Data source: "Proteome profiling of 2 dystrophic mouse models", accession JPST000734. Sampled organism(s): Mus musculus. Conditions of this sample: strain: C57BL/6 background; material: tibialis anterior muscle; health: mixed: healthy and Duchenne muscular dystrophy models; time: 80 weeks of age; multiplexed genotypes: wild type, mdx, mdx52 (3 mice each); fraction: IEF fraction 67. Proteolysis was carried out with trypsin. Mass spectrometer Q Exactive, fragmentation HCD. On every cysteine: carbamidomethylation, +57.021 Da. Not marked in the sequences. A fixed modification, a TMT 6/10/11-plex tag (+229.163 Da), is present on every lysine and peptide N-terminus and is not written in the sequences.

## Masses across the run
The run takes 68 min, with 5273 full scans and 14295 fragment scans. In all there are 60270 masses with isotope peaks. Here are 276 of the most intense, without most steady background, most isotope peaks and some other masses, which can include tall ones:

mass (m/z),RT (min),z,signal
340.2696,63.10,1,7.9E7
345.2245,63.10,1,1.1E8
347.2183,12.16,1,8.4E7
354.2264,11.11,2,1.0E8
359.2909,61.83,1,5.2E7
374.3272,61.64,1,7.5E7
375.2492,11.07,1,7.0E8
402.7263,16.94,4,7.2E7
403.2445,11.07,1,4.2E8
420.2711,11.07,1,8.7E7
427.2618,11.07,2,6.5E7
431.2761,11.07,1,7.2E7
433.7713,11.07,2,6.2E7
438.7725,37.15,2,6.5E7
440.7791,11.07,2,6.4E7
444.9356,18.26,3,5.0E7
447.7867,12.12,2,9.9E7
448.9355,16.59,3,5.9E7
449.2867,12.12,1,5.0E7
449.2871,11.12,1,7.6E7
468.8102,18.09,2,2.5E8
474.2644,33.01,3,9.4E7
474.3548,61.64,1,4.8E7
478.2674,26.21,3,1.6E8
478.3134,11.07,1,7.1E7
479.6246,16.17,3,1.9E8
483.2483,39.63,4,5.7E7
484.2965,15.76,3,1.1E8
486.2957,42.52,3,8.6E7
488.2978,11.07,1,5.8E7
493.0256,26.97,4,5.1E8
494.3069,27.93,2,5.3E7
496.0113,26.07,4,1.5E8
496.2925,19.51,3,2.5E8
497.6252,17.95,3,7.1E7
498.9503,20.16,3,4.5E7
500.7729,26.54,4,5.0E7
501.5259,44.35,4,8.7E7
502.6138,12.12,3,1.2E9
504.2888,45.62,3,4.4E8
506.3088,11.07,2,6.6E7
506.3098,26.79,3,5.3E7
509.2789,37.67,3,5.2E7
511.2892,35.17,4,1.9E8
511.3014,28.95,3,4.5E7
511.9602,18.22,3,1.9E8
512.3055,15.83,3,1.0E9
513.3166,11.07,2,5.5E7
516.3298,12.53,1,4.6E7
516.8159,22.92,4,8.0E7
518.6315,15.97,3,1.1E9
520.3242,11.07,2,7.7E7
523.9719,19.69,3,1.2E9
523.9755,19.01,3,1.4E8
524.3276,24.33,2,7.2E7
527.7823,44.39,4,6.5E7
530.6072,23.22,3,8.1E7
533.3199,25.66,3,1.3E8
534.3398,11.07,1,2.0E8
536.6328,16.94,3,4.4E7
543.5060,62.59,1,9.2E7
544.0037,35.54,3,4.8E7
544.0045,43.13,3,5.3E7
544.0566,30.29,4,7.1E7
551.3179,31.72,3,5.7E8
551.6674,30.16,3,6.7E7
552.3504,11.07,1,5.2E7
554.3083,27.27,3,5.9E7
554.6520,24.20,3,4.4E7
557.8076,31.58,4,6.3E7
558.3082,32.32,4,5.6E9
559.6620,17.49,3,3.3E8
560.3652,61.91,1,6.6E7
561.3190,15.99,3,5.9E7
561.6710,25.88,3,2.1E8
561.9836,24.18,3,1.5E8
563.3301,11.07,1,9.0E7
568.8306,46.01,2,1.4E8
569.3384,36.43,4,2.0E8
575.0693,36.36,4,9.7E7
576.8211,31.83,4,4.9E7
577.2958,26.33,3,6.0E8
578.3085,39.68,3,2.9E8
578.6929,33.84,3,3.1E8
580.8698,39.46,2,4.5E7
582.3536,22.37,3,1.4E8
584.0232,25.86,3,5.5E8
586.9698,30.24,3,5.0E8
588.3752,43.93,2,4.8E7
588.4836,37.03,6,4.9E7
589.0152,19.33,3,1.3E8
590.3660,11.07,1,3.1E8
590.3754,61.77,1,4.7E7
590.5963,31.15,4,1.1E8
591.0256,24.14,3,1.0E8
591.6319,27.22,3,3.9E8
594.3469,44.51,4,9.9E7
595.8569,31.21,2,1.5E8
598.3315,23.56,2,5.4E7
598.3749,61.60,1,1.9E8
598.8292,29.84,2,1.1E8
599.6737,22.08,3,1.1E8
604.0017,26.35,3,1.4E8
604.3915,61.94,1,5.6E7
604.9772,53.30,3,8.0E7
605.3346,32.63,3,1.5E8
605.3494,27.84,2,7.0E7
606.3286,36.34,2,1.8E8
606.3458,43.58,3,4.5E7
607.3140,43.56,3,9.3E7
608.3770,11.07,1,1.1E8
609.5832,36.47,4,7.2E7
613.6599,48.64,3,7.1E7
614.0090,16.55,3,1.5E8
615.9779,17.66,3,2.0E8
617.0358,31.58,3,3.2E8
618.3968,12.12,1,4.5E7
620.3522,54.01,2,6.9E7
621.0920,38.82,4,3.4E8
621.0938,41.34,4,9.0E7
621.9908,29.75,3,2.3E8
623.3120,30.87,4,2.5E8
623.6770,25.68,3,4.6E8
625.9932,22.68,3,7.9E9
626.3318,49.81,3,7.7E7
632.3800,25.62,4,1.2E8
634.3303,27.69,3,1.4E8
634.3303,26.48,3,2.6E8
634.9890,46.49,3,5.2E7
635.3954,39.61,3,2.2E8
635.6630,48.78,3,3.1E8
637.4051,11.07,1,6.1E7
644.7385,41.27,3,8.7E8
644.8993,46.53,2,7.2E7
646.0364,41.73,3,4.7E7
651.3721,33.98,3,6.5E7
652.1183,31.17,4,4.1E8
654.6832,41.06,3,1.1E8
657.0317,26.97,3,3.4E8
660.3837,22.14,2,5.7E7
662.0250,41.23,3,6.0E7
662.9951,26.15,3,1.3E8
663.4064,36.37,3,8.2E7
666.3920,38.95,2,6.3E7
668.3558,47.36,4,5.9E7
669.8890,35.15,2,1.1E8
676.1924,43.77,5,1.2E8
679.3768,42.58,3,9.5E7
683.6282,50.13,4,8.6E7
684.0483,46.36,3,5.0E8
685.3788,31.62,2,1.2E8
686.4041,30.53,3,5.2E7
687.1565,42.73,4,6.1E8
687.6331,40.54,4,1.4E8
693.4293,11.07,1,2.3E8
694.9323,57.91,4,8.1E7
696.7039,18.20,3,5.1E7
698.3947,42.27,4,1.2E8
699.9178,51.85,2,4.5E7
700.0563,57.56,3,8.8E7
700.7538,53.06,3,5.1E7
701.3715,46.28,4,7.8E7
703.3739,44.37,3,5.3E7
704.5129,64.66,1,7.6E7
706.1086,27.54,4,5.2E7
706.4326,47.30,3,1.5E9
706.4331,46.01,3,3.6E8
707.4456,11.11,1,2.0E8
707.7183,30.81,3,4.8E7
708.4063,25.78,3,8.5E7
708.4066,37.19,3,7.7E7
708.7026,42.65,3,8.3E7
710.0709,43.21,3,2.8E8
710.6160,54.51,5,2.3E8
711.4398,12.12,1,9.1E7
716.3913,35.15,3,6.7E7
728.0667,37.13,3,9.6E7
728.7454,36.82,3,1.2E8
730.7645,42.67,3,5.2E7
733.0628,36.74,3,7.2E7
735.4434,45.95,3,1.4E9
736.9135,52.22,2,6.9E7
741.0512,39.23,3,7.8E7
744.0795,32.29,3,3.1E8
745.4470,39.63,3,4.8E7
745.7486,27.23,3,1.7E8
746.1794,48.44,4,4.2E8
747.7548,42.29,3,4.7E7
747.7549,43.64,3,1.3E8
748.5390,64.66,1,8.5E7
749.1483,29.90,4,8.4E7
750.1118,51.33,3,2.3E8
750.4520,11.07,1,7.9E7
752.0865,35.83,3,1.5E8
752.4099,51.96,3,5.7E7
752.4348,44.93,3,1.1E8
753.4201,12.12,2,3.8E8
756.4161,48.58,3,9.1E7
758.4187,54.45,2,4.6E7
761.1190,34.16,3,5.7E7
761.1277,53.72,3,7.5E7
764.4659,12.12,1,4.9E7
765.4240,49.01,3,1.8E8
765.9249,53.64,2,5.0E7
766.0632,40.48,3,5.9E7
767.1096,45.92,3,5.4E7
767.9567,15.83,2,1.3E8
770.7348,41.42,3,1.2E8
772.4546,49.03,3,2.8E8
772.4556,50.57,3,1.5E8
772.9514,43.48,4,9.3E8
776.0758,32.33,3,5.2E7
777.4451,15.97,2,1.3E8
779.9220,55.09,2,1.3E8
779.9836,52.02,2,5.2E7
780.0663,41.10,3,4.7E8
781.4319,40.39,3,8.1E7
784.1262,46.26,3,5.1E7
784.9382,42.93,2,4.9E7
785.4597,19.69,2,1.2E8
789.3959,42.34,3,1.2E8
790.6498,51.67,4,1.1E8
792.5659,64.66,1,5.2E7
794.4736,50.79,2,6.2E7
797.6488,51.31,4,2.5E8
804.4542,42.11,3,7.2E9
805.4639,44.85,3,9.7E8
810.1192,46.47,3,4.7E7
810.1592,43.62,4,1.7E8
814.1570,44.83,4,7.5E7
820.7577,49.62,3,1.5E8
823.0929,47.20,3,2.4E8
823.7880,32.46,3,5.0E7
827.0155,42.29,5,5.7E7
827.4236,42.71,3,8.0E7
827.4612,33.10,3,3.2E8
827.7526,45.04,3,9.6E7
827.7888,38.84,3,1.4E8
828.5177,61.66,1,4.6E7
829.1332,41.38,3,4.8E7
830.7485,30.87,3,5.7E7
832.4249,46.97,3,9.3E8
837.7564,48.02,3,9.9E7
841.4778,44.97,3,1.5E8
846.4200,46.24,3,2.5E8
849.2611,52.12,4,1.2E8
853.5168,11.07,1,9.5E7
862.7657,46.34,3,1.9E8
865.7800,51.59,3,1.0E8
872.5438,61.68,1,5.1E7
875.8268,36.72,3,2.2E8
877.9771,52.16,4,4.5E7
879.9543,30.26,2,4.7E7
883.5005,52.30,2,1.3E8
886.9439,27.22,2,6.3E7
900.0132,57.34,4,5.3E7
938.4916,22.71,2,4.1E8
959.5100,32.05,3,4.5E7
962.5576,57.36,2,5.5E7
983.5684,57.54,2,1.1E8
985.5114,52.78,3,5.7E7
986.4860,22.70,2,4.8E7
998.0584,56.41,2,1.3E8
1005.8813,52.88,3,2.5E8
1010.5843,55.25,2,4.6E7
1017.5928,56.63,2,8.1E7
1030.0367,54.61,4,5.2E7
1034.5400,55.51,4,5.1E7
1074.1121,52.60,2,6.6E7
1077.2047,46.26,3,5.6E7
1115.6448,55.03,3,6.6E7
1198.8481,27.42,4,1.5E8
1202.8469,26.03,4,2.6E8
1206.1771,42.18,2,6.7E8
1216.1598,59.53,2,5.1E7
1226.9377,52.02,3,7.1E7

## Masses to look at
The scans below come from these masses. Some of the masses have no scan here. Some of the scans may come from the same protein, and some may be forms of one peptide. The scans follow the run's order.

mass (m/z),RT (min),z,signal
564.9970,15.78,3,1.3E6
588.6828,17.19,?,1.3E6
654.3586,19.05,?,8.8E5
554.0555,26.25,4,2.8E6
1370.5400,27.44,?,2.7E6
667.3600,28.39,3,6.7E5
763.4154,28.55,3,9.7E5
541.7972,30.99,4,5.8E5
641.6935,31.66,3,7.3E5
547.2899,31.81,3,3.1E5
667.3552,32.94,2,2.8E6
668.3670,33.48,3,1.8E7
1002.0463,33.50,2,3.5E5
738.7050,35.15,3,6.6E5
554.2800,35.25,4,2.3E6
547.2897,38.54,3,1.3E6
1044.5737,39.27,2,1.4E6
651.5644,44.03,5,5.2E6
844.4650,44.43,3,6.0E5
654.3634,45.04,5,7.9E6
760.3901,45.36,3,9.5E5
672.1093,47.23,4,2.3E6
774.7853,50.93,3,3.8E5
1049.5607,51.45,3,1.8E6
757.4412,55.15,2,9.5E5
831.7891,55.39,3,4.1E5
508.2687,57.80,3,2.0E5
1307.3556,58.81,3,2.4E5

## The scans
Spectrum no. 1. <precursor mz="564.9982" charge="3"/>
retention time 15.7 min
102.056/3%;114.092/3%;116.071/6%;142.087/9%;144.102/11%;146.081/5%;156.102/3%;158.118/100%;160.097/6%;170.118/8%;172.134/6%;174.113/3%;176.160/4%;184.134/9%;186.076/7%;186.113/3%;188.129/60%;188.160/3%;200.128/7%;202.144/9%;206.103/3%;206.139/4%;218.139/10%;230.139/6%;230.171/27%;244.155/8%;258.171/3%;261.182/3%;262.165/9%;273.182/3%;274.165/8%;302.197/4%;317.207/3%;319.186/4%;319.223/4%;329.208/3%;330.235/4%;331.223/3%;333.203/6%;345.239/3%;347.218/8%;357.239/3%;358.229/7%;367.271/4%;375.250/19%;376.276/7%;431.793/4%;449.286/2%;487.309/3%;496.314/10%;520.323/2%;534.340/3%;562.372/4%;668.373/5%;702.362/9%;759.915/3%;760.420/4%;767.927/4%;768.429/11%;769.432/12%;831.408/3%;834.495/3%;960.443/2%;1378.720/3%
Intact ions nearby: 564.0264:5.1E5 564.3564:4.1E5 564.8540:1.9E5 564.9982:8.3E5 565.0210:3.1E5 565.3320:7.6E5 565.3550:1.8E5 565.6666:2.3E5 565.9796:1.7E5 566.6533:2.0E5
Interpreted peaks: {"376.276": "y1 +K", "367.271": "y2++ +K", "431.793": "y3++ +E", "496.314": "y4++ +E", "668.373": "y7++ +TQD", "358.229": "b1 +Q", "702.362": "b4 +TQD", "831.408": "b5 +E", "960.443": "b6 +E", "487.309": "y4-H2O++", "330.235": "a1", "102.056": "E immonium", "230.171": "cleaved tag"}
Best candidate: QTQDEEKK, 0.90
From: Arf-GAP with SH3 domain, ANK repeat and PH domain-containing protein 1 (Asap1, Q9QWY8)

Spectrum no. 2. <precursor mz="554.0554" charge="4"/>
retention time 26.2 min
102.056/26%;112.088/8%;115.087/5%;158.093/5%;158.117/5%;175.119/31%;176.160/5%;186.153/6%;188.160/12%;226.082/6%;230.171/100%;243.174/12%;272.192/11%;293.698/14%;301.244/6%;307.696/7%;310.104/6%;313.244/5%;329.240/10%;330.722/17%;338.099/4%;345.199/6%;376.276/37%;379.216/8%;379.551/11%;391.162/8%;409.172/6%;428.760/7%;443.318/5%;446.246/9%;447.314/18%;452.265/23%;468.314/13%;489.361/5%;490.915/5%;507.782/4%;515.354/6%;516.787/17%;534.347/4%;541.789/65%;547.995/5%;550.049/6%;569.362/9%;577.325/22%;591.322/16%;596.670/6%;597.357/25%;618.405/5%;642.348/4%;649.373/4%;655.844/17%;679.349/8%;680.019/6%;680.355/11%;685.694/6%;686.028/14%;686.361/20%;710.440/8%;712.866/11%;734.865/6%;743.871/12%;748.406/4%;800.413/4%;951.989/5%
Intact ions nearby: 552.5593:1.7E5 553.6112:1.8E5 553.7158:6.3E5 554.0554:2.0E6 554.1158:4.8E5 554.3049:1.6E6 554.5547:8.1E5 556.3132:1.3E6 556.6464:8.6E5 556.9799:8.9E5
Interpreted peaks: {"175.119": "y1 +R", "330.722": "y3++ +QK", "452.265": "y5++ +NE", "516.787": "y6++ +E", "679.349": "y9++ +N(-17.03)EV", "743.871": "y10++ +E", "800.413": "y11++ +L", "329.240": "b1 +V", "243.174": "b2++ +R", "307.696": "b3++ +E", "428.760": "b5++ +LE", "541.789": "b7++ +N(-17.03)E", "591.322": "b8++ +V", "655.844": "b9++ +E", "712.866": "b10++ +N", "158.093": "y1-NH3", "515.354": "y2-NH3", "507.782": "y6-H2O++", "734.865": "y10-H2O++", "468.314": "b2-NH3", "597.357": "b3-NH3", "710.440": "b4-NH3", "301.244": "a1", "102.056": "E immonium", "112.088": "R-NH3 immonium", "230.171": "cleaved tag"}
Best candidate: VRELEN(-17.03)EVENEQKR, 0.75
From: Myosin-4 (Myh4, Q5SX39), if the peptide is right

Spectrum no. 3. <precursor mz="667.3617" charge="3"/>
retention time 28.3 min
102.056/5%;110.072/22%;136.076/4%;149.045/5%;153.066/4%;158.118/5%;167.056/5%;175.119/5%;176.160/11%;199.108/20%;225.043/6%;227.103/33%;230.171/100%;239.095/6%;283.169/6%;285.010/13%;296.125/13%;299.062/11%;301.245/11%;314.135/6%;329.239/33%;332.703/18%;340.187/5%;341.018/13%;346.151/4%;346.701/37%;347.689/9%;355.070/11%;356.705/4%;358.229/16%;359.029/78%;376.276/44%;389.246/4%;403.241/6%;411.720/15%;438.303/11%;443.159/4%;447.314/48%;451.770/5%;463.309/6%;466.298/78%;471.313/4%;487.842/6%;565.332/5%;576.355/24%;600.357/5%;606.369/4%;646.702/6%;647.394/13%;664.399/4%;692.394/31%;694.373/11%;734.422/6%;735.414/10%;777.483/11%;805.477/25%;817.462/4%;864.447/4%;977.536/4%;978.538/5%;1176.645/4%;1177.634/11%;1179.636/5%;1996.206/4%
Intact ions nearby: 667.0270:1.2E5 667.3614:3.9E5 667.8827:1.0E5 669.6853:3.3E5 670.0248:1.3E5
Interpreted peaks: {"376.276": "y1 +K", "447.314": "y2 +A", "576.355": "y3 +E", "647.394": "y4 +A", "734.422": "y5 +S", "329.239": "b1 +V", "466.298": "b2 +H", "692.394": "b4 +PE", "346.701": "b4++", "805.477": "b5 +I", "403.241": "b5++", "451.770": "b6++ +P", "817.462": "y6-CH4SO", "301.245": "a1", "438.303": "a2", "664.399": "a4", "777.483": "a5", "199.108": "int. PE-CO", "227.103": "int. PE", "296.125": "int. PES-H2O", "314.135": "int. PES", "340.187": "int. PEI", "102.056": "E immonium", "110.072": "H immonium", "230.171": "cleaved tag"}
Best candidate: VHPEIPESM(+15.99)SAEAK with an M+1 precursor, 0.98
From: Mitogen-activated protein kinase kinase kinase 5 (Map3k5, O35099)

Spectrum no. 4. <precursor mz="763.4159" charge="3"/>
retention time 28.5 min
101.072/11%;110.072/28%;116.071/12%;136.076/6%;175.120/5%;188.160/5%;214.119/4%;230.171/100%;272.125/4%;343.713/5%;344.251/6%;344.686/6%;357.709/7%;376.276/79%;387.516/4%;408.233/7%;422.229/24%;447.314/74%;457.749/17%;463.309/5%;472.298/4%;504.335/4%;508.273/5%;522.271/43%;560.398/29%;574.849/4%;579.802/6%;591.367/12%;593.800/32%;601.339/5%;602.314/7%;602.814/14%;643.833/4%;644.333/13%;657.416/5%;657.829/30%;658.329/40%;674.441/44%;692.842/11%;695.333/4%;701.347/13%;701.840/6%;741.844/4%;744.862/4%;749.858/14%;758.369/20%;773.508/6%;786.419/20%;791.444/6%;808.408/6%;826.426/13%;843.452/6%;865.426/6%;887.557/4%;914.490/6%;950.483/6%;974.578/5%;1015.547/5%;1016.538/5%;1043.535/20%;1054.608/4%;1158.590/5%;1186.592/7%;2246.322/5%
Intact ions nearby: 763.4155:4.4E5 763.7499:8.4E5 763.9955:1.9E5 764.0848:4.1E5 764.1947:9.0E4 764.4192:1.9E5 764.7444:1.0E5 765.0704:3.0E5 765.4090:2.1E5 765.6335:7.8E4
Interpreted peaks: {"376.276": "y1 +K", "447.314": "y2 +A", "560.398": "y3 +L", "674.441": "y4 +N", "773.508": "y5 +V", "887.557": "y6 +N", "974.578": "y7 +S", "357.709": "b4++", "843.452": "b5 +E", "422.229": "b5++", "914.490": "b6 +A", "457.749": "b6++", "1043.535": "b7 +E", "522.271": "b7++", "1186.592": "b8 +E(+14.02)", "593.800": "b8++", "657.829": "b9++ +Q", "701.347": "b10++ +S", "758.369": "b11++ +N", "657.416": "y4-NH3", "826.426": "b5-NH3", "749.858": "b11-NH3++", "1158.590": "a8", "214.119": "int. NV", "272.125": "int. E(+14.02)Q", "101.072": "Q immonium", "230.171": "cleaved tag", "658.329": "b9++ isotope"}
Best candidate: RQAEEAEE(+14.02)QSNVNLAK, 0.90
From: Myosin-4 (Myh4, Q5SX39) (or a close relative)

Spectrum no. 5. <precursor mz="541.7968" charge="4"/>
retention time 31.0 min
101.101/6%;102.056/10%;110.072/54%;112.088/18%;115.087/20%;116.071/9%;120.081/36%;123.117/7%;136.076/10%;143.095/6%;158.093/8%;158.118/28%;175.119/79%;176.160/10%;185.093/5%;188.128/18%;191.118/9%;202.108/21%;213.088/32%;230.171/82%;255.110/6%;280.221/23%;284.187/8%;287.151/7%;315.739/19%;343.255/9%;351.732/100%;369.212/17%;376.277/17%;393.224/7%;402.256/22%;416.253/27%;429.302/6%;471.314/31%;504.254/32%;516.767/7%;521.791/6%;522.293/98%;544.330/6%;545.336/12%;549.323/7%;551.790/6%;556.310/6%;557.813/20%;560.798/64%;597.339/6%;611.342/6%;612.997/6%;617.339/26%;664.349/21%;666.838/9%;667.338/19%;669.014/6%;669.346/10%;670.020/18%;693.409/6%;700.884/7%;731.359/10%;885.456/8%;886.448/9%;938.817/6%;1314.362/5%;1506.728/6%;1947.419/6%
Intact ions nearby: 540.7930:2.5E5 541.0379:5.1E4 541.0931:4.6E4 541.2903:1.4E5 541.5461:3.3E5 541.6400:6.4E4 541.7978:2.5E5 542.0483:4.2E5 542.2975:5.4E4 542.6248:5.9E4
Interpreted peaks: {"175.119": "y1 +R", "504.254": "y5", "617.339": "y6 +L", "560.798": "y10++", "666.838": "y12++ +PD", "731.359": "y13++ +E", "351.732": "b2++ +KD", "416.253": "b3++ +E", "522.293": "b5++ +PD", "557.813": "b6++ +A", "158.093": "y1-NH3", "885.456": "y8-NH3", "516.767": "y9-NH3++", "551.790": "y10-H2O++", "700.884": "b8-NH3++", "185.093": "int. PD-CO", "213.088": "int. PD", "102.056": "E immonium", "112.088": "R-NH3 immonium", "120.081": "F immonium", "230.171": "cleaved tag", "667.338": "y12++ isotope"}
Best candidate: KDEPDAFRELGTGNR with an M+1 precursor, 0.99
From: Prolyl 4-hydroxylase subunit alpha-1 (P4ha1, Q60715)

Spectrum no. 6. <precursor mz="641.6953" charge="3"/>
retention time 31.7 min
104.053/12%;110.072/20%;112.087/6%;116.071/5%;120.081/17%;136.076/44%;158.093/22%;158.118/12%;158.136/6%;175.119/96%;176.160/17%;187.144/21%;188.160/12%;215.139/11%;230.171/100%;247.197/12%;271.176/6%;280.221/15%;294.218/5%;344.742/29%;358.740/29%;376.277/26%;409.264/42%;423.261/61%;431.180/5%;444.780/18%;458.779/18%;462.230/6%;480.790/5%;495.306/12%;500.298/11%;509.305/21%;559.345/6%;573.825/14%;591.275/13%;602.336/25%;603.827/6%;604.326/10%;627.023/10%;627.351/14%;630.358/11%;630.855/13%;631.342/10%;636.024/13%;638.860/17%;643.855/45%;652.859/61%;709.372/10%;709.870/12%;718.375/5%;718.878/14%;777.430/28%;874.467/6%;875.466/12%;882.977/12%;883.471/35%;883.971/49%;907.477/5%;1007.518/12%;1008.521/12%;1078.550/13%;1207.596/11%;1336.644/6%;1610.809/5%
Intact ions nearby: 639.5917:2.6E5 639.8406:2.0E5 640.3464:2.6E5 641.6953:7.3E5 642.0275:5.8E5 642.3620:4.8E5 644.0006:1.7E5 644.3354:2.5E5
Interpreted peaks: {"175.119": "y1 +R", "777.430": "y7", "1007.518": "y9 +TE", "1078.550": "y10 +A", "1207.596": "y11 +E", "1336.644": "y12 +E", "294.218": "b1++ +K", "358.740": "b2++ +E", "423.261": "b3++ +E", "458.779": "b4++ +A", "509.305": "b5++ +T", "573.825": "b6++ +E", "602.336": "b7++ +G", "652.859": "b8++ +T", "718.375": "b9++ +M", "158.093": "y1-NH3", "271.176": "y2-NH3", "500.298": "b5-H2O++", "643.855": "b8-H2O++", "709.372": "b9-H2O++", "709.870": "b9-NH3++", "187.144": "int. TL-CO", "215.139": "int. TL", "431.180": "int. EEAT", "104.053": "M immonium", "112.087": "R-NH3 immonium", "230.171": "cleaved tag", "1008.521": "y9 isotope"}
Best candidate: KEEATEGTMVTLR, 0.99
From: Obscurin (Obscn, A2AAJ9)

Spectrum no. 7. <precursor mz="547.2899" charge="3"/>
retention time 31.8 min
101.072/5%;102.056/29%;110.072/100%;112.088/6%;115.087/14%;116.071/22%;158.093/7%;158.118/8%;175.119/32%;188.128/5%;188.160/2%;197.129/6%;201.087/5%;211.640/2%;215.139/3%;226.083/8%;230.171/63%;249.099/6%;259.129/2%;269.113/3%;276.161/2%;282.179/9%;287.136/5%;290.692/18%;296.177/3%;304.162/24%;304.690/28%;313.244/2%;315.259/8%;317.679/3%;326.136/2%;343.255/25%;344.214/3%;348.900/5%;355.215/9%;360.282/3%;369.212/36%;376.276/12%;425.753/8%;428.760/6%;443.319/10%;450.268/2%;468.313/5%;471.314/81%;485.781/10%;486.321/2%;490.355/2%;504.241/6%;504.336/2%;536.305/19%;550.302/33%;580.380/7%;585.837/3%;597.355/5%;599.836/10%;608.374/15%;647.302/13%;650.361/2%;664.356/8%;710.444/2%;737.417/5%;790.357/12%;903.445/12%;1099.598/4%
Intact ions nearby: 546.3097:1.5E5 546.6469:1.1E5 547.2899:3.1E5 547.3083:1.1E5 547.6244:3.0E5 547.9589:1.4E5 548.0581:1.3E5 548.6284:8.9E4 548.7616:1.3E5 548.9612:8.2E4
Interpreted peaks: {"175.119": "y1 +R", "304.162": "y2 +E", "504.241": "y4 +AE", "647.302": "y5 +E(+14.02)", "790.357": "y6 +E(+14.02)", "903.445": "y7 +L", "343.255": "b1 +I", "471.314": "b2 +Q", "608.374": "b3 +H", "304.690": "b3++", "737.417": "b4 +E", "369.212": "b4++", "425.753": "b5++ +L", "158.093": "y1-NH3", "287.136": "y2-NH3", "296.177": "b3-NH3++", "315.259": "a1", "443.319": "a2", "580.380": "a3", "201.087": "int. AE", "101.072": "Q immonium", "102.056": "E immonium", "110.072": "H immonium", "112.088": "R-NH3 immonium", "230.171": "cleaved tag"}
Best candidate: IQHELE(+14.02)E(+14.02)AEER, 0.45; or LQHELE(+14.02)E(+14.02)AEER, 0.45
The I/L forms fit the peaks equally well.
From: Myosin-4 (Myh4, Q5SX39) (or a close relative)

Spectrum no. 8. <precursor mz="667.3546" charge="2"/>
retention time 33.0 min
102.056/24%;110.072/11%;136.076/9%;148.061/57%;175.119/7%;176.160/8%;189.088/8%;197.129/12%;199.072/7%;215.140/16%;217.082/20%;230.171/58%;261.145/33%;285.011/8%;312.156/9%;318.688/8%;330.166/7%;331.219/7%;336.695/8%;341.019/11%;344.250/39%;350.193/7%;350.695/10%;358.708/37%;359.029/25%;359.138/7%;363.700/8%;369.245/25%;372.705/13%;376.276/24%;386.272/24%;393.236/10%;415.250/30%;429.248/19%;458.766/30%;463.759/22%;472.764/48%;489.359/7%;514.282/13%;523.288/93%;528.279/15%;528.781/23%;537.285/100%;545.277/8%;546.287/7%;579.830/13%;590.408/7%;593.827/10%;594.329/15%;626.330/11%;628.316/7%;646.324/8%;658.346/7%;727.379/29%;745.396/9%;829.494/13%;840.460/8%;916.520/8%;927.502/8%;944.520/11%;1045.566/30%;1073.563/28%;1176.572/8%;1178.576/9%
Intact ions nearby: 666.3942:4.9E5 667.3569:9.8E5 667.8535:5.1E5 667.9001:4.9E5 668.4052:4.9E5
Interpreted peaks: {"148.061": "y1 +E", "261.145": "y2 +L", "386.272": "b1 +R", "372.705": "b4++ +PCT", "429.248": "b5++ +L", "944.520": "b6 +S", "472.764": "b6++", "1073.563": "b7 +E", "537.285": "b7++", "593.827": "b8++ +L", "626.330": "b3-NH3", "727.379": "b4-NH3", "363.700": "b4-H2O++", "840.460": "b5-NH3", "927.502": "b6-NH3", "463.759": "b6-H2O++", "528.279": "b7-H2O++", "916.520": "a6", "1045.566": "a7", "658.346": "precursor-H2O++", "312.156": "int. LSE-H2O", "330.166": "int. LSE", "359.138": "int. PCT", "102.056": "E immonium", "230.171": "cleaved tag"}
Best candidate: RPCTLSELE, 0.99
From: Prolyl 4-hydroxylase subunit alpha-1 (P4ha1, Q60715)

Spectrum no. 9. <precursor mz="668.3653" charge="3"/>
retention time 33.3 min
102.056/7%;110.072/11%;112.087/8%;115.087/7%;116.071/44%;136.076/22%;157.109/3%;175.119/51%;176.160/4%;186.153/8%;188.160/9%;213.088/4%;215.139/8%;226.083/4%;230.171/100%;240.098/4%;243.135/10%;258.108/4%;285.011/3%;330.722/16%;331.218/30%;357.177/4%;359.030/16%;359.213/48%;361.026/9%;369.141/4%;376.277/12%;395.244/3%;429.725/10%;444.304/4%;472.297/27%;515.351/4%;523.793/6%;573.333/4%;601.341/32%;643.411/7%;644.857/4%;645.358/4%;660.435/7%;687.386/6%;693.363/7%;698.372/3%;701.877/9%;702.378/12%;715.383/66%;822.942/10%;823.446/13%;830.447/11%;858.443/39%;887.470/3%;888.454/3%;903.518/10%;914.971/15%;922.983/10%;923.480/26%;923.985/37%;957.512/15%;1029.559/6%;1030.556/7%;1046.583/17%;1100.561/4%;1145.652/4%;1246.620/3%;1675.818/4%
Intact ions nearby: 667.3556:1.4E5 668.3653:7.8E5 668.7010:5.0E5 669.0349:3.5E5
Interpreted peaks: {"175.119": "y1 +R", "660.435": "y3 +QK", "330.722": "y3++", "395.244": "y4++ +E", "903.518": "y5 +N", "1046.583": "y6 +E(+14.02)", "523.793": "y6++", "1145.652": "y7 +V", "573.333": "y7++", "644.857": "y8++ +E(+14.02)", "701.877": "y9++ +N", "822.942": "y11++ +LE", "359.213": "b1 +E", "472.297": "b2 +L", "601.341": "b3 +E", "715.383": "b4 +N", "858.443": "b5 +E(+14.02)", "957.512": "b6 +V", "1100.561": "b7 +E(+14.02)", "157.109": "y1-H2O", "515.351": "y2-NH3", "643.411": "y3-NH3", "1029.559": "y6-NH3", "693.363": "y9-NH3++", "331.218": "a1", "444.304": "a2", "687.386": "a4", "830.447": "a5", "215.139": "int. LE-CO", "240.098": "int. NE(+14.02)-H2O", "243.135": "int. LE", "258.108": "int. NE(+14.02)", "357.177": "int. LEN", "102.056": "E immonium", "112.087": "R-NH3 immonium", "230.171": "cleaved tag", "645.358": "y8++ isotope", "702.378": "y9++ isotope", "823.446": "y11++ isotope", "1030.556": "y6-NH3 isotope"}
Best candidate: ELENE(+14.02)VE(+14.02)NEQKR, 0.90
From: Myosin-4 (Myh4, Q5SX39)

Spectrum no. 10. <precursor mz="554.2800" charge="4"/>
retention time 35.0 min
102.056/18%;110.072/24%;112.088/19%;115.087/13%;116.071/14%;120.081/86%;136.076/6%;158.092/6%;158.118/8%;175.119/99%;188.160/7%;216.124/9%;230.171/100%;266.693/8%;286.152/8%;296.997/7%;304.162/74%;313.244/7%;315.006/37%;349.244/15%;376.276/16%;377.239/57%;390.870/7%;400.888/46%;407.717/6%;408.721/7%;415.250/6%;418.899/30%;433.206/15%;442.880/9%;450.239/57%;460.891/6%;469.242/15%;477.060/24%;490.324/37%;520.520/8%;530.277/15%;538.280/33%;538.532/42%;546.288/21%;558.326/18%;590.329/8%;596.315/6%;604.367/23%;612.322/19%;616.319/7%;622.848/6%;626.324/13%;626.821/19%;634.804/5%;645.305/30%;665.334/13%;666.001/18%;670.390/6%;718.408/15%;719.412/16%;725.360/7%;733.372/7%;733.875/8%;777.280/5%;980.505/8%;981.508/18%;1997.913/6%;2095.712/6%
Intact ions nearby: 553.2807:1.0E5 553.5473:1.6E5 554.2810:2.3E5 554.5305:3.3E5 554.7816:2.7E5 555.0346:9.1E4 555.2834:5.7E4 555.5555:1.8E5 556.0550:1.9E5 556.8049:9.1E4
Interpreted peaks: {"175.119": "y1 +R", "304.162": "y2 +E", "433.206": "y3 +E", "546.288": "y4 +L", "408.721": "y6++ +NR", "377.239": "b1 +F", "490.324": "b2 +L", "604.367": "b3 +N", "718.408": "b4 +N", "980.505": "b6 +FD", "626.324": "b8++ +RD", "158.092": "y1-NH3", "286.152": "y2-H2O", "349.244": "a1", "538.280": "precursor-CH4SO++++", "102.056": "E immonium", "112.088": "R-NH3 immonium", "120.081": "F immonium", "230.171": "cleaved tag", "538.532": "precursor-CH4SO++++ isotope", "626.821": "b8++ isotope"}
Best candidate: FLNNFDRDM(+15.99)NRLEER, 0.99
From: 1,4-alpha-glucan-branching enzyme (Gbe1, Q9D6Y9)

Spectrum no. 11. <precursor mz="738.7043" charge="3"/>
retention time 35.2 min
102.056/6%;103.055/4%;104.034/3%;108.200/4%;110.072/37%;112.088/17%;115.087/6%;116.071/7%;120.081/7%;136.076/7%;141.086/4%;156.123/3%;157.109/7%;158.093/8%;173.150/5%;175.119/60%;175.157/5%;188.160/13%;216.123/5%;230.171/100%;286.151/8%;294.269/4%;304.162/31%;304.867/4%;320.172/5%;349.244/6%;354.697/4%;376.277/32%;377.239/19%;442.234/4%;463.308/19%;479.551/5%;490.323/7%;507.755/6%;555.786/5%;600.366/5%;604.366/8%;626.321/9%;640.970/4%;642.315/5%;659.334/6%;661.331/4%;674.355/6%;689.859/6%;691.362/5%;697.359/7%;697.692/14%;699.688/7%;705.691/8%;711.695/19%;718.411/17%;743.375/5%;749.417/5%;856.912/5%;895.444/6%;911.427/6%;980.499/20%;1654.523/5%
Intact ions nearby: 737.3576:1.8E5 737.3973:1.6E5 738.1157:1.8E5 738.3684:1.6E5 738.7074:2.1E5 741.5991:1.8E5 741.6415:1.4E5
The same neutral mass as scan 10, at another charge and at about the same time. Recurring here: scan 10's b1, b2, b3, b4, b6, b8++, y1 and y2.
Interpreted peaks: {"175.119": "y1 +R", "304.162": "y2 +E", "377.239": "b1 +F", "490.323": "b2 +L", "604.366": "b3 +N", "718.411": "b4 +N", "980.499": "b6 +FD", "626.321": "b8++ +RD", "157.109": "y1-H2O", "158.093": "y1-NH3", "286.151": "y2-H2O", "349.244": "a1", "102.056": "E immonium", "112.088": "R-NH3 immonium", "120.081": "F immonium", "230.171": "cleaved tag"}
Best candidate: FLNNFDRDM(+15.99)NRLEER, 0.99
From: 1,4-alpha-glucan-branching enzyme (Gbe1, Q9D6Y9)

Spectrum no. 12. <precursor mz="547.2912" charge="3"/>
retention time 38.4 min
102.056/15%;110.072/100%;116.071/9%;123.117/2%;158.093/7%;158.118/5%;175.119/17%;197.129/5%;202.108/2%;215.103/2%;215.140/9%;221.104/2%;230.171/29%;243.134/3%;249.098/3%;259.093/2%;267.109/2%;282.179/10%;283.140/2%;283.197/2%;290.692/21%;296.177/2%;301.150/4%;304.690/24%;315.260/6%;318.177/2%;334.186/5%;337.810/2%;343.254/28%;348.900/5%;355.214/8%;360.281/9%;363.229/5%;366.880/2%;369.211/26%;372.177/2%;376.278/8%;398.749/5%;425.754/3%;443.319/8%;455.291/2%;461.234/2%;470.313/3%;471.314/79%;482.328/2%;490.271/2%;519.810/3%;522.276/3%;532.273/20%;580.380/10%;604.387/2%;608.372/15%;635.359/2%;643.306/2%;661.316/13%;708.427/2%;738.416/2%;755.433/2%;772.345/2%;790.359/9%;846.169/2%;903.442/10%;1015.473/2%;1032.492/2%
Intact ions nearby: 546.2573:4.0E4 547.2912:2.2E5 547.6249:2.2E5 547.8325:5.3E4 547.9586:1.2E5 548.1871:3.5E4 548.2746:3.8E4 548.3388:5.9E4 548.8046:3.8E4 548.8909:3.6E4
Interpreted peaks: {"175.119": "y1 +R", "318.177": "y2 +E(+14.02)", "461.234": "y3 +E(+14.02)", "532.273": "y4 +A", "661.316": "y5 +E", "790.359": "y6 +E", "903.442": "y7 +L", "1032.492": "y8 +E", "343.254": "b1 +I", "471.314": "b2 +Q", "608.372": "b3 +H", "304.690": "b3++", "369.211": "b4++ +E", "425.754": "b5++ +L", "490.271": "b6++ +E", "158.093": "y1-NH3", "301.150": "y2-NH3", "643.306": "y5-H2O", "772.345": "y6-H2O", "296.177": "b3-NH3++", "315.260": "a1", "443.319": "a2", "580.380": "a3", "215.103": "int. AE(+14.02)", "215.140": "int. EL-CO", "243.134": "int. EL", "249.098": "int. HE-H2O", "259.093": "int. EE", "267.109": "int. HE", "372.177": "int. ELE", "102.056": "E immonium", "110.072": "H immonium", "230.171": "cleaved tag"}
Best candidate: IQHELEEAE(+14.02)E(+14.02)R, 0.45; or LQHELEEAE(+14.02)E(+14.02)R, 0.45
The I/L forms fit the peaks equally well.
From: Myosin-4 (Myh4, Q5SX39) (or a close relative)

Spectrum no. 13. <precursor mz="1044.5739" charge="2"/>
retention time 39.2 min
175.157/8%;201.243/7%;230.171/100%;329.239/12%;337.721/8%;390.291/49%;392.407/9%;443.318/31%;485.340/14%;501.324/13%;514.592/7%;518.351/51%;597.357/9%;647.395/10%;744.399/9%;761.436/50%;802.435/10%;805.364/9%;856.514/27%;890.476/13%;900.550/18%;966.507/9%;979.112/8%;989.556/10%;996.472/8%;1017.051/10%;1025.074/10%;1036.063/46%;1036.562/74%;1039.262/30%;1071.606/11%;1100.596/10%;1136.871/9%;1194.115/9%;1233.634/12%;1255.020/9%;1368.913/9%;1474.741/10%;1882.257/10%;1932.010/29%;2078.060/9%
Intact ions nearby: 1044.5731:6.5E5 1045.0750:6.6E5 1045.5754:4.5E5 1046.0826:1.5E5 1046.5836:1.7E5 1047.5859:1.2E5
Interpreted peaks: no ion series assigned
Best candidate: none found

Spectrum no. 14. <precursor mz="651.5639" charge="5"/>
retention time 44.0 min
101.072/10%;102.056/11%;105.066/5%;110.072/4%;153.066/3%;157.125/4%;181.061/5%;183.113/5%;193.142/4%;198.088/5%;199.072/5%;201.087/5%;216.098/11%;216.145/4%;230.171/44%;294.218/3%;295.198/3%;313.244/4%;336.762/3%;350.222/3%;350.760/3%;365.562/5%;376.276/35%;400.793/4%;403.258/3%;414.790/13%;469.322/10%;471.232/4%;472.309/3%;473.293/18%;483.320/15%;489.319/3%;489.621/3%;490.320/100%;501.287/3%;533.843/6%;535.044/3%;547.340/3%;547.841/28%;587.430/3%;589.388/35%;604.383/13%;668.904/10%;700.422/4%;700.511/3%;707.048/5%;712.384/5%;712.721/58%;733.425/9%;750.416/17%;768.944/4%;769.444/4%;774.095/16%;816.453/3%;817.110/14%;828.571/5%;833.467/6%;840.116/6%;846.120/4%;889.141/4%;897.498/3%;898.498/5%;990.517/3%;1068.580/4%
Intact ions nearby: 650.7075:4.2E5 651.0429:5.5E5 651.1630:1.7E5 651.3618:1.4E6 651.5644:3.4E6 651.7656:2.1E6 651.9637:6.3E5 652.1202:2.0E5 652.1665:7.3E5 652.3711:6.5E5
Interpreted peaks: {"376.276": "y1 +K", "490.320": "y2 +N", "589.388": "y3 +V", "295.198": "y3++", "587.430": "b1 +K", "294.218": "b1++", "700.511": "b2 +I", "350.760": "b2++", "828.571": "b3 +Q", "414.790": "b3++", "483.320": "b4++ +H", "547.841": "b5++ +E", "365.562": "b5+++", "604.383": "b6++ +L", "403.258": "b6+++", "668.904": "b7++ +E", "733.425": "b8++ +E", "768.944": "b9++ +A", "833.467": "b10++ +E", "889.141": "b19+++", "472.309": "y2-H2O", "473.293": "y2-NH3", "700.422": "y4-NH3", "198.088": "int. SQ-H2O", "201.087": "int. EA", "216.098": "int. SQ", "101.072": "Q immonium", "102.056": "E immonium", "110.072": "H immonium", "230.171": "cleaved tag", "769.444": "b9++ isotope"}
Best candidate: KIQHELEEAEERADIAESQVNK, 0.45; or KLQHELEEAEERADIAESQVNK, 0.45
The I/L forms fit the peaks equally well.
From: Myosin-4 (Myh4, Q5SX39) (or a close relative)

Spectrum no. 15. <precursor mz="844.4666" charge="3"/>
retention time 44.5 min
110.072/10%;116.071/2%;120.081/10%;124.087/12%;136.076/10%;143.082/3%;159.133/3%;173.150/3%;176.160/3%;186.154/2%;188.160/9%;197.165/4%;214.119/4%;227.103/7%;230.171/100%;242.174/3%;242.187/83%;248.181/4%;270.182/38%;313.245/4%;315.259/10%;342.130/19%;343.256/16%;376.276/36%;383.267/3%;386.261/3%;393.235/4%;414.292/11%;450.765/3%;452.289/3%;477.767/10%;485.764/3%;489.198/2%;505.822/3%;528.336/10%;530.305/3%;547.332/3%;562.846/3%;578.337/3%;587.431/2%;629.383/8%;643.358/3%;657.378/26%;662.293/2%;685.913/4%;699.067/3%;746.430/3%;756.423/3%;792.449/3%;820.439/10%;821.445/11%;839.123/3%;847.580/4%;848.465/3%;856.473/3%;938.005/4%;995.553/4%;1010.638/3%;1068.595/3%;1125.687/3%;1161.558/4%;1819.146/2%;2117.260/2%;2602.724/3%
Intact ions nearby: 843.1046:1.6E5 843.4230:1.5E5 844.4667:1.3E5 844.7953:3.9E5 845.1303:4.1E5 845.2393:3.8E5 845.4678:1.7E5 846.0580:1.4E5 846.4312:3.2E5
Interpreted peaks: {"376.276": "y1 +K", "847.580": "y3 +NK", "1010.638": "y4 +Y", "505.822": "y4++", "562.846": "y5++ +N", "685.913": "y7++ +FV", "856.473": "y10++ +PED", "938.005": "y11++ +Y", "343.256": "b1 +I", "414.292": "b2 +A", "528.336": "b3 +N", "657.378": "b4 +E", "820.439": "b5 +Y", "1161.558": "b8 +PED", "315.259": "a1", "629.383": "a4", "792.449": "a5", "342.130": "int. PED", "489.198": "int. PEDF", "120.081": "F immonium", "136.076": "Y immonium", "230.171": "cleaved tag"}
Best candidate: IANEYPEDFVNYNKK, 0.99
From: Inactive phospholipase C-like protein 1 (Plcl1, Q3USB7)

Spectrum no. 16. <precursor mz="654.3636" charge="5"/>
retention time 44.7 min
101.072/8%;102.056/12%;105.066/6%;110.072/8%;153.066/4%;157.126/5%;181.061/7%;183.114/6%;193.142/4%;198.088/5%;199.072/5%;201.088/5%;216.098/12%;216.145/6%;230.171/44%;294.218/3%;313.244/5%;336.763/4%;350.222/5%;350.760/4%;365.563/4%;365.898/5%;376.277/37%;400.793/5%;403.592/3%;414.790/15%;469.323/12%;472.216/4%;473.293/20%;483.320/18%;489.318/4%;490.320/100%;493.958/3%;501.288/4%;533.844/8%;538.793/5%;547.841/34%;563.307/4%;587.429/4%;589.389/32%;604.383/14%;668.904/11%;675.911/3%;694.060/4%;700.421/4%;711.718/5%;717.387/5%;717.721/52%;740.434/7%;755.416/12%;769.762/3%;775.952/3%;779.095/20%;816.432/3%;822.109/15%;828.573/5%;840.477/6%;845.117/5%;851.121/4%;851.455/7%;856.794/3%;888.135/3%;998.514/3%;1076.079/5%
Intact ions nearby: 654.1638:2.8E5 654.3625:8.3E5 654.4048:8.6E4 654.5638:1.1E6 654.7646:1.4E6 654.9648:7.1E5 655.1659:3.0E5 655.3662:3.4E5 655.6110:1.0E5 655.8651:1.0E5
Interpreted peaks: {"376.277": "y1 +K", "490.320": "y2 +N", "589.389": "y3 +V", "587.429": "b1 +K", "294.218": "b1++", "350.760": "b2++ +I", "828.573": "b3 +Q", "414.790": "b3++", "483.320": "b4++ +H", "547.841": "b5++ +E", "365.563": "b5+++", "604.383": "b6++ +L", "668.904": "b7++ +E", "740.434": "b8++ +E(+14.02)", "493.958": "b8+++", "775.952": "b9++ +A", "840.477": "b10++ +E", "1076.079": "b14++", "717.721": "b14+++", "755.416": "b15+++ +I", "779.095": "b16+++ +A", "822.109": "b17+++ +E", "851.121": "b18+++ +S", "473.293": "y2-NH3", "700.421": "y4-NH3", "198.088": "int. SQ-H2O", "201.088": "int. AE", "216.098": "int. SQ", "472.216": "int. ERAD", "101.072": "Q immonium", "102.056": "E immonium", "110.072": "H immonium", "230.171": "cleaved tag", "365.898": "b5+++ isotope", "851.455": "b18+++ isotope"}
Best candidate: KIQHELEE(+14.02)AEERADIAESQVNK, 0.35; or KLQHELEE(+14.02)AEERADIAESQVNK, 0.35; or KIQHELE(+14.02)EAEERADIAESQVNK, 0.20
From: Myosin-4 (Myh4, Q5SX39) (or a close relative)

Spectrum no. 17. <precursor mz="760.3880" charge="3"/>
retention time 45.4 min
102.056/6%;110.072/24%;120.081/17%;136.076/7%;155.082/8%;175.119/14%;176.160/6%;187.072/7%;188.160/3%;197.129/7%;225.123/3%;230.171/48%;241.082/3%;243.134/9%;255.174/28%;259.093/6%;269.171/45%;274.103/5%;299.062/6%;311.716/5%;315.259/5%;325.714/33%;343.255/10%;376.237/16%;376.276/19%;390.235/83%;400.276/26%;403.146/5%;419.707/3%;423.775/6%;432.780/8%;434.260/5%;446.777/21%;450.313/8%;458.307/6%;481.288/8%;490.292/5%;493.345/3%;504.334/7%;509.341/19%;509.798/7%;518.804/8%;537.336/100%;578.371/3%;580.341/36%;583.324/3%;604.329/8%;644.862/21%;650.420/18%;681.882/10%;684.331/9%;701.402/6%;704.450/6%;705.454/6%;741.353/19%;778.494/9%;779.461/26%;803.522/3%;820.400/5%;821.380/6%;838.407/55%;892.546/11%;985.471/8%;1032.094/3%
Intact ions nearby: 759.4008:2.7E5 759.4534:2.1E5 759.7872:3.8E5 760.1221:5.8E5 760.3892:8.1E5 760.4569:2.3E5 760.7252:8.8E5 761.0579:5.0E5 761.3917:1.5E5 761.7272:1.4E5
Interpreted peaks: {"175.119": "y1 +R", "684.331": "y6", "741.353": "y7 +G", "838.407": "y8 +P", "419.707": "y8++", "985.471": "y9 +F", "343.255": "b1 +L", "400.276": "b2 +G", "537.336": "b3 +H", "269.171": "b3++", "650.420": "b4 +L", "325.714": "b4++", "779.461": "b5 +E", "390.235": "b5++", "892.546": "b6 +I", "446.777": "b6++", "490.292": "b7++ +S", "518.804": "b8++ +G", "583.324": "b9++ +E", "820.400": "y8-H2O", "821.380": "y8-NH3", "481.288": "b7-H2O++", "509.798": "b8-H2O++", "315.259": "a1", "509.341": "a3", "155.082": "int. PG", "187.072": "int. GE", "225.123": "int. LE-H2O", "241.082": "int. EE-H2O", "243.134": "int. LE", "259.093": "int. EE", "274.103": "int. SGE", "403.146": "int. SGEE", "102.056": "E immonium", "110.072": "H immonium", "120.081": "F immonium", "136.076": "Y immonium", "230.171": "cleaved tag"}
Best candidate: LGHLEISGEEFPGSSATYR, 0.99
From: tRNA N(3)-cytidine methyltransferase METTL2 (Mettl2, Q8BMK1)

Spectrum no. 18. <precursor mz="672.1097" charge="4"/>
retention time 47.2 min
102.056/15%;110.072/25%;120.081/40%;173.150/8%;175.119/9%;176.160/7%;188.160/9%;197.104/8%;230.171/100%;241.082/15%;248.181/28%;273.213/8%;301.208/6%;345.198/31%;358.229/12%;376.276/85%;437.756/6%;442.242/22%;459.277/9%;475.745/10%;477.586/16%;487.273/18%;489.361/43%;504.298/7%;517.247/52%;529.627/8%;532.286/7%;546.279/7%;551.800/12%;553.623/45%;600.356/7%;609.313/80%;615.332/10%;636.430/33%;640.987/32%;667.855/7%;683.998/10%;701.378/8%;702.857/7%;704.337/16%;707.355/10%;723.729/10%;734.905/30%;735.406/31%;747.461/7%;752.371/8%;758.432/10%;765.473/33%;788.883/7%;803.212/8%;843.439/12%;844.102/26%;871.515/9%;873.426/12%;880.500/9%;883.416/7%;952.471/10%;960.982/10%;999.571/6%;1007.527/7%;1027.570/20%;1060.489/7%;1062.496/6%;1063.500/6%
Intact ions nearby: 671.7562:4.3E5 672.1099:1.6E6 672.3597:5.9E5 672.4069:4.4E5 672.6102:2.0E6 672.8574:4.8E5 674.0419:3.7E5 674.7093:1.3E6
Interpreted peaks: {"376.276": "y1 +K", "489.361": "y2 +L", "636.430": "y3 +F", "765.473": "y4 +E", "880.500": "y5 +D", "1027.570": "y6 +F", "734.905": "y10++", "723.729": "y14+++", "345.198": "b1 +D", "517.247": "b3 +GD", "437.756": "b4++ +K", "551.800": "b6++ +NN", "609.313": "b7++ +D", "477.586": "b9+++ +GR", "553.623": "b11+++ +ID", "960.982": "b13++ +FD", "640.987": "b13+++", "683.998": "b14+++ +E", "747.461": "y4-H2O", "707.355": "b9-NH3++", "952.471": "b13-NH3++", "667.855": "precursor-NH3++++", "442.242": "int. DGRI", "532.286": "int. RIDF", "701.378": "int. DKNN", "102.056": "E immonium", "120.081": "F immonium", "230.171": "cleaved tag", "735.406": "y10++ isotope"}
Best candidate: DGDKNNDGRIDFDEFLK, 0.99
From: Troponin C, skeletal muscle (Tnnc2, P20801)

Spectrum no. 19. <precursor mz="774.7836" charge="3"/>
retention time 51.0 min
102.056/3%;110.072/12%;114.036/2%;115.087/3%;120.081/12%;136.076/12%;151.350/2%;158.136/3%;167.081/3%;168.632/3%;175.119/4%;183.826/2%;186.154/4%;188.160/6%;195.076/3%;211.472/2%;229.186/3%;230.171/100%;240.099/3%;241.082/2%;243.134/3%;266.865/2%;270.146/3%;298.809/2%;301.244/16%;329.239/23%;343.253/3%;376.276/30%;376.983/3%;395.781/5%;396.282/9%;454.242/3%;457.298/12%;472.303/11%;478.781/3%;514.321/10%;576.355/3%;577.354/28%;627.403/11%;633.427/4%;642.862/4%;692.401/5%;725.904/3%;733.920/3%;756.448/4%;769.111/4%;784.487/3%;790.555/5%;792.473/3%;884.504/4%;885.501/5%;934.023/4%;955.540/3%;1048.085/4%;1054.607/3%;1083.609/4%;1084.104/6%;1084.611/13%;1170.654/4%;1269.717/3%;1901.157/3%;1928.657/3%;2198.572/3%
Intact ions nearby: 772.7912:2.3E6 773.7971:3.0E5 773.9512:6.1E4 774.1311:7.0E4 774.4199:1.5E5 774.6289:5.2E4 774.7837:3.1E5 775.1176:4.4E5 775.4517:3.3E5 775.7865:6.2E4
Interpreted peaks: {"376.276": "y1 +K", "790.555": "y3 +GK", "395.781": "y3++", "577.354": "y6++ +SFE", "329.239": "b1 +V", "457.298": "b2 +Q", "514.321": "b3 +G", "627.403": "b4 +L", "756.448": "b5 +E", "884.504": "b6 +Q", "955.540": "b7 +A", "1054.607": "b8 +V", "301.244": "a1", "769.111": "precursor-NH3+++", "102.056": "E immonium", "120.081": "F immonium", "230.171": "cleaved tag"}
Best candidate: VQGLEQAVDSFEGKK, 0.99
From: BAG family molecular chaperone regulator 3 (Bag3, Q9JLV1)

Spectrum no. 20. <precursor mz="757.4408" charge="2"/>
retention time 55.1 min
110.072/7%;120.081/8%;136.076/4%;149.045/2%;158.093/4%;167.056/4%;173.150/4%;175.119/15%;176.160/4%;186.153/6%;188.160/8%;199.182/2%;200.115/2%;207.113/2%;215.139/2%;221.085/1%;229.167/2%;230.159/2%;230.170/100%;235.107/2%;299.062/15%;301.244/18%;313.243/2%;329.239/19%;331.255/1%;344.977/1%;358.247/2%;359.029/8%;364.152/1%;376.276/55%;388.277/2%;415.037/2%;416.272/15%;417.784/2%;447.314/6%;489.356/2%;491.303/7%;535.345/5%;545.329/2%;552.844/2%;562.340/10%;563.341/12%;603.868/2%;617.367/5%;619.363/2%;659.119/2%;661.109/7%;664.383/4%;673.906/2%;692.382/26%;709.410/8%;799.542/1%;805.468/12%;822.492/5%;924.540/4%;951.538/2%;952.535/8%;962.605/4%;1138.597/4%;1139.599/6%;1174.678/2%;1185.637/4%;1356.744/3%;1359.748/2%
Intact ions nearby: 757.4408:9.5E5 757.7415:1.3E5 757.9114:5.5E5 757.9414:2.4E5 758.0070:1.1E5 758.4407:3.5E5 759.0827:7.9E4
Interpreted peaks: {"376.276": "y1 +K", "491.303": "y2 +D", "562.340": "y3 +A", "709.410": "y4 +F", "822.492": "y5 +L", "951.538": "y6 +E", "1185.637": "y8 +SF", "329.239": "b1 +V", "416.272": "b2 +S", "563.341": "b3 +F", "692.382": "b4 +E", "805.468": "b5 +L", "952.535": "b6 +F", "1138.597": "b8 +AD", "545.329": "b3-H2O", "301.244": "a1", "388.277": "a2", "535.345": "a3", "664.383": "a4", "924.540": "a6", "207.113": "int. SF-CO", "235.107": "int. SF", "364.152": "int. SFE", "120.081": "F immonium", "230.170": "cleaved tag"}
Best candidate: VSFELFADK, 0.99
From: Peptidyl-prolyl cis-trans isomerase A (Ppia, P17742)

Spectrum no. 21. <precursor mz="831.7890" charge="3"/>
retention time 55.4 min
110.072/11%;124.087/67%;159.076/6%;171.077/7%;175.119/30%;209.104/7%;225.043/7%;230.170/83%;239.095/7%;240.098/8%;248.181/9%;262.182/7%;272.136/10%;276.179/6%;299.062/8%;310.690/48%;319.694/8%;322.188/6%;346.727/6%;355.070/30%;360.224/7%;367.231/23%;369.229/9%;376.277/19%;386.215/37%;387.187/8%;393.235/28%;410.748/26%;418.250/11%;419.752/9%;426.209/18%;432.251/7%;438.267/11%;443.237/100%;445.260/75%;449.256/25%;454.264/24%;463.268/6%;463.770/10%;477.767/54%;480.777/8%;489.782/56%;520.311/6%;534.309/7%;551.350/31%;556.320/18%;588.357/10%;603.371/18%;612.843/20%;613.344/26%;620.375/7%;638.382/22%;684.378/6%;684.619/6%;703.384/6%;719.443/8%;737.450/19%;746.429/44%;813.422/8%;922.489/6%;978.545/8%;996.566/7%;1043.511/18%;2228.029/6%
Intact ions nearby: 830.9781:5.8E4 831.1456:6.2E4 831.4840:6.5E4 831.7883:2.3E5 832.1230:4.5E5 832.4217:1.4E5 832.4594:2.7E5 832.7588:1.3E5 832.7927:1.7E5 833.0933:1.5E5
Interpreted peaks: {"175.119": "y1 +R", "386.215": "y3 +PN", "443.237": "y4 +G", "556.320": "y5 +I", "684.378": "y6 +Q", "813.422": "y7 +E", "1043.511": "y9 +TE", "367.231": "b1 +H", "438.267": "b2 +A", "551.350": "b3 +L", "276.179": "b3++", "638.382": "b4 +S", "319.694": "b4++", "737.450": "b5 +V", "369.229": "b5++", "419.752": "b6++ +T", "463.268": "b7++ +S", "996.566": "b8 +A", "612.843": "b10++ +LD", "272.136": "y2-NH3", "426.209": "y4-NH3", "620.375": "b4-H2O", "310.690": "b4-H2O++", "719.443": "b5-H2O", "360.224": "b5-H2O++", "410.748": "b6-H2O++", "454.264": "b7-H2O++", "489.782": "b8-H2O++", "159.076": "int. SA", "387.187": "int. SALD", "110.072": "H immonium", "230.170": "cleaved tag", "613.344": "b10++ isotope"}
Best candidate: HALSVTSALDLLTEEQIGPNR, 0.99
From: Nocturnin (Noct, O35710)

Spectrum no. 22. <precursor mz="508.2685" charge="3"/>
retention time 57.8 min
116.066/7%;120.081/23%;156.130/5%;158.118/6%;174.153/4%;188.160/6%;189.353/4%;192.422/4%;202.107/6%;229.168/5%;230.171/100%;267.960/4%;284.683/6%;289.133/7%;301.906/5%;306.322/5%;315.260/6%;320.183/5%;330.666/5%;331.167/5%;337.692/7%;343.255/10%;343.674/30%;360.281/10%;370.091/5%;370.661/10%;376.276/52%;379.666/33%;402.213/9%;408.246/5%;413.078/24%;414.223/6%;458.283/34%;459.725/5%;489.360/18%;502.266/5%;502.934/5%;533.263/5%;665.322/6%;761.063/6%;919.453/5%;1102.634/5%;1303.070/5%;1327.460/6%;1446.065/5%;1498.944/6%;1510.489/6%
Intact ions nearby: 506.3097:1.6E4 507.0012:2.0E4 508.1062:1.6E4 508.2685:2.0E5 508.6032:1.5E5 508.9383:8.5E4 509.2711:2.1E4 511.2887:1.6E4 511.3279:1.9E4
Interpreted peaks: {"376.276": "y1 +K", "489.360": "y2 +L", "402.213": "y4++ +E(+37.95)F", "459.725": "y5++ +D", "533.263": "y6++ +F", "343.255": "b1 +I", "458.283": "b2 +D", "315.260": "a1", "502.266": "precursor-H2O+++", "120.081": "F immonium", "230.171": "cleaved tag"}
Best candidate: IDFDEFLK with a calcium ion in place of two protons (+37.947 Da); the site is not settled, 0.90
From: Troponin C, skeletal muscle (Tnnc2, P20801)

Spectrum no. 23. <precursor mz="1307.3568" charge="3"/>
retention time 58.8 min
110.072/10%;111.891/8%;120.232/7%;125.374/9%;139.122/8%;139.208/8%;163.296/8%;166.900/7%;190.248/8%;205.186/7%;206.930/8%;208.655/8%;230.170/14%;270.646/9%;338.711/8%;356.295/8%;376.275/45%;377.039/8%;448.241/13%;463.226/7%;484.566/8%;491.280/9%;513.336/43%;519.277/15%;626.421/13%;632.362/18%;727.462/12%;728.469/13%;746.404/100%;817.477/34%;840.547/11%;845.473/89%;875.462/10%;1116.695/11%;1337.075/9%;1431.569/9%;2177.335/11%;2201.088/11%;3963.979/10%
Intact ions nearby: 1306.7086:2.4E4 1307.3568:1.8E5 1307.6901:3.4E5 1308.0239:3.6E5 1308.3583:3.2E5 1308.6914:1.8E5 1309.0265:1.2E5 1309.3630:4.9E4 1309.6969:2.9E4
Interpreted peaks: {"376.275": "y1 +K", "513.336": "y2 +H", "626.421": "y3 +L", "727.462": "y4 +T", "840.547": "y5 +L", "1116.695": "y7 +YL", "448.241": "b1 +W(+31.99)", "519.277": "b2 +A", "632.362": "b3 +L", "746.404": "b5 +GG", "845.473": "b6 +V", "491.280": "a2", "817.477": "a6", "110.072": "H immonium", "230.170": "cleaved tag"}
Best candidate: W(+31.99)ALGGVPLQCNEM(+15.99)NDITVEQGTLYLLTLHK, 0.30; or W(+31.99)ALGGVP(+15.99)LQCNEMNDITVEQGTLYLLTLHK, 0.10
The doubt is over which residue is modified.
From: Obscurin (Obscn, A2AAJ9), if the peptide is right

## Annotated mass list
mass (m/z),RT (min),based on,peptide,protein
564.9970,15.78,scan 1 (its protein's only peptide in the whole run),QTQDEEKK,Asap1 (rests on one peptide)
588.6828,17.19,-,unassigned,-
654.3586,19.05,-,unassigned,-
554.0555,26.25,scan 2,VRELEN(-17.03)EVENEQKR (uncertain),"Myh4, if the peptide is right"
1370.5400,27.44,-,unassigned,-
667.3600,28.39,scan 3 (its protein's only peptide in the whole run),VHPEIPESM(+15.99)SAEAK with an M+1 precursor,Map3k5 (rests on one peptide)
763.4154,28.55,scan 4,RQAEEAEE(+14.02)QSNVNLAK,Myh4 (or a close relative)
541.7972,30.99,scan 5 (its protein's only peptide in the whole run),KDEPDAFRELGTGNR with an M+1 precursor,P4ha1 (rests on one peptide)
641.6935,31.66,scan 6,KEEATEGTMVTLR,Obscn
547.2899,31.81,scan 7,IQHELE(+14.02)E(+14.02)AEER (I or L uncertain),Myh4 (or a close relative)
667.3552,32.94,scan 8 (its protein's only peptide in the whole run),RPCTLSELE,P4ha1 (rests on one peptide)
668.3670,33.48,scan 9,ELENE(+14.02)VE(+14.02)NEQKR,Myh4
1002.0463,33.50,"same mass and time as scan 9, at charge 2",ELENE(+14.02)VE(+14.02)NEQKR,Myh4
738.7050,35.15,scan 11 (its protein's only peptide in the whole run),FLNNFDRDM(+15.99)NRLEER,Gbe1 (rests on one peptide)
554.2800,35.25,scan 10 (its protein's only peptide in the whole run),FLNNFDRDM(+15.99)NRLEER,Gbe1 (rests on one peptide)
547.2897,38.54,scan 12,IQHELEEAE(+14.02)E(+14.02)R (I or L uncertain),Myh4 (or a close relative)
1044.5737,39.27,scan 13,unassigned,-
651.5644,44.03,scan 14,KIQHELEEAEERADIAESQVNK (I or L uncertain),Myh4 (or a close relative)
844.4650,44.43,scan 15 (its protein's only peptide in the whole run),IANEYPEDFVNYNKK,Plcl1 (rests on one peptide)
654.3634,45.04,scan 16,KIQHELEE(+14.02)AEERADIAESQVNK (site uncertain),Myh4 (or a close relative)
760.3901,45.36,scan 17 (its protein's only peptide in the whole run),LGHLEISGEEFPGSSATYR,Mettl2 (rests on one peptide)
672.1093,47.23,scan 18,DGDKNNDGRIDFDEFLK,Tnnc2
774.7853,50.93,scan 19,VQGLEQAVDSFEGKK,Bag3
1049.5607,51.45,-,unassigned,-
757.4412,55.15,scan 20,VSFELFADK,Ppia
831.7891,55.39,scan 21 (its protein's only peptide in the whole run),HALSVTSALDLLTEEQIGPNR,Noct (rests on one peptide)
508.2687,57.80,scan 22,"IDFDEFLK plus a calcium ion in place of two protons (+37.947 Da), site not determined",Tnnc2
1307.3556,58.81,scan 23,W(+31.99)ALGGVPLQCNEM(+15.99)NDITVEQGTLYLLTLHK (only a guess),"Obscn, if the peptide is right"

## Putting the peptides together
- Scans 4, 7, 9, 12, 14 and 16: 4 peptides of Myosin-4 (Myh4, Q5SX39). These scans cover residues 1825-1836, 1884-1899 and 1902-1923 of its 1939 residues. 3 of the peptides could also come from a close relative. Scan 2 may belong here too.
- Scans 5 and 8: 2 peptides of Prolyl 4-hydroxylase subunit alpha-1 (P4ha1, Q60715). These scans cover residues 435-449 and 526-534 of its 534 residues.
- Scans 18 and 22: 2 peptides of Troponin C, skeletal muscle (Tnnc2, P20801). These scans cover residues 138-154 of its 160 residues.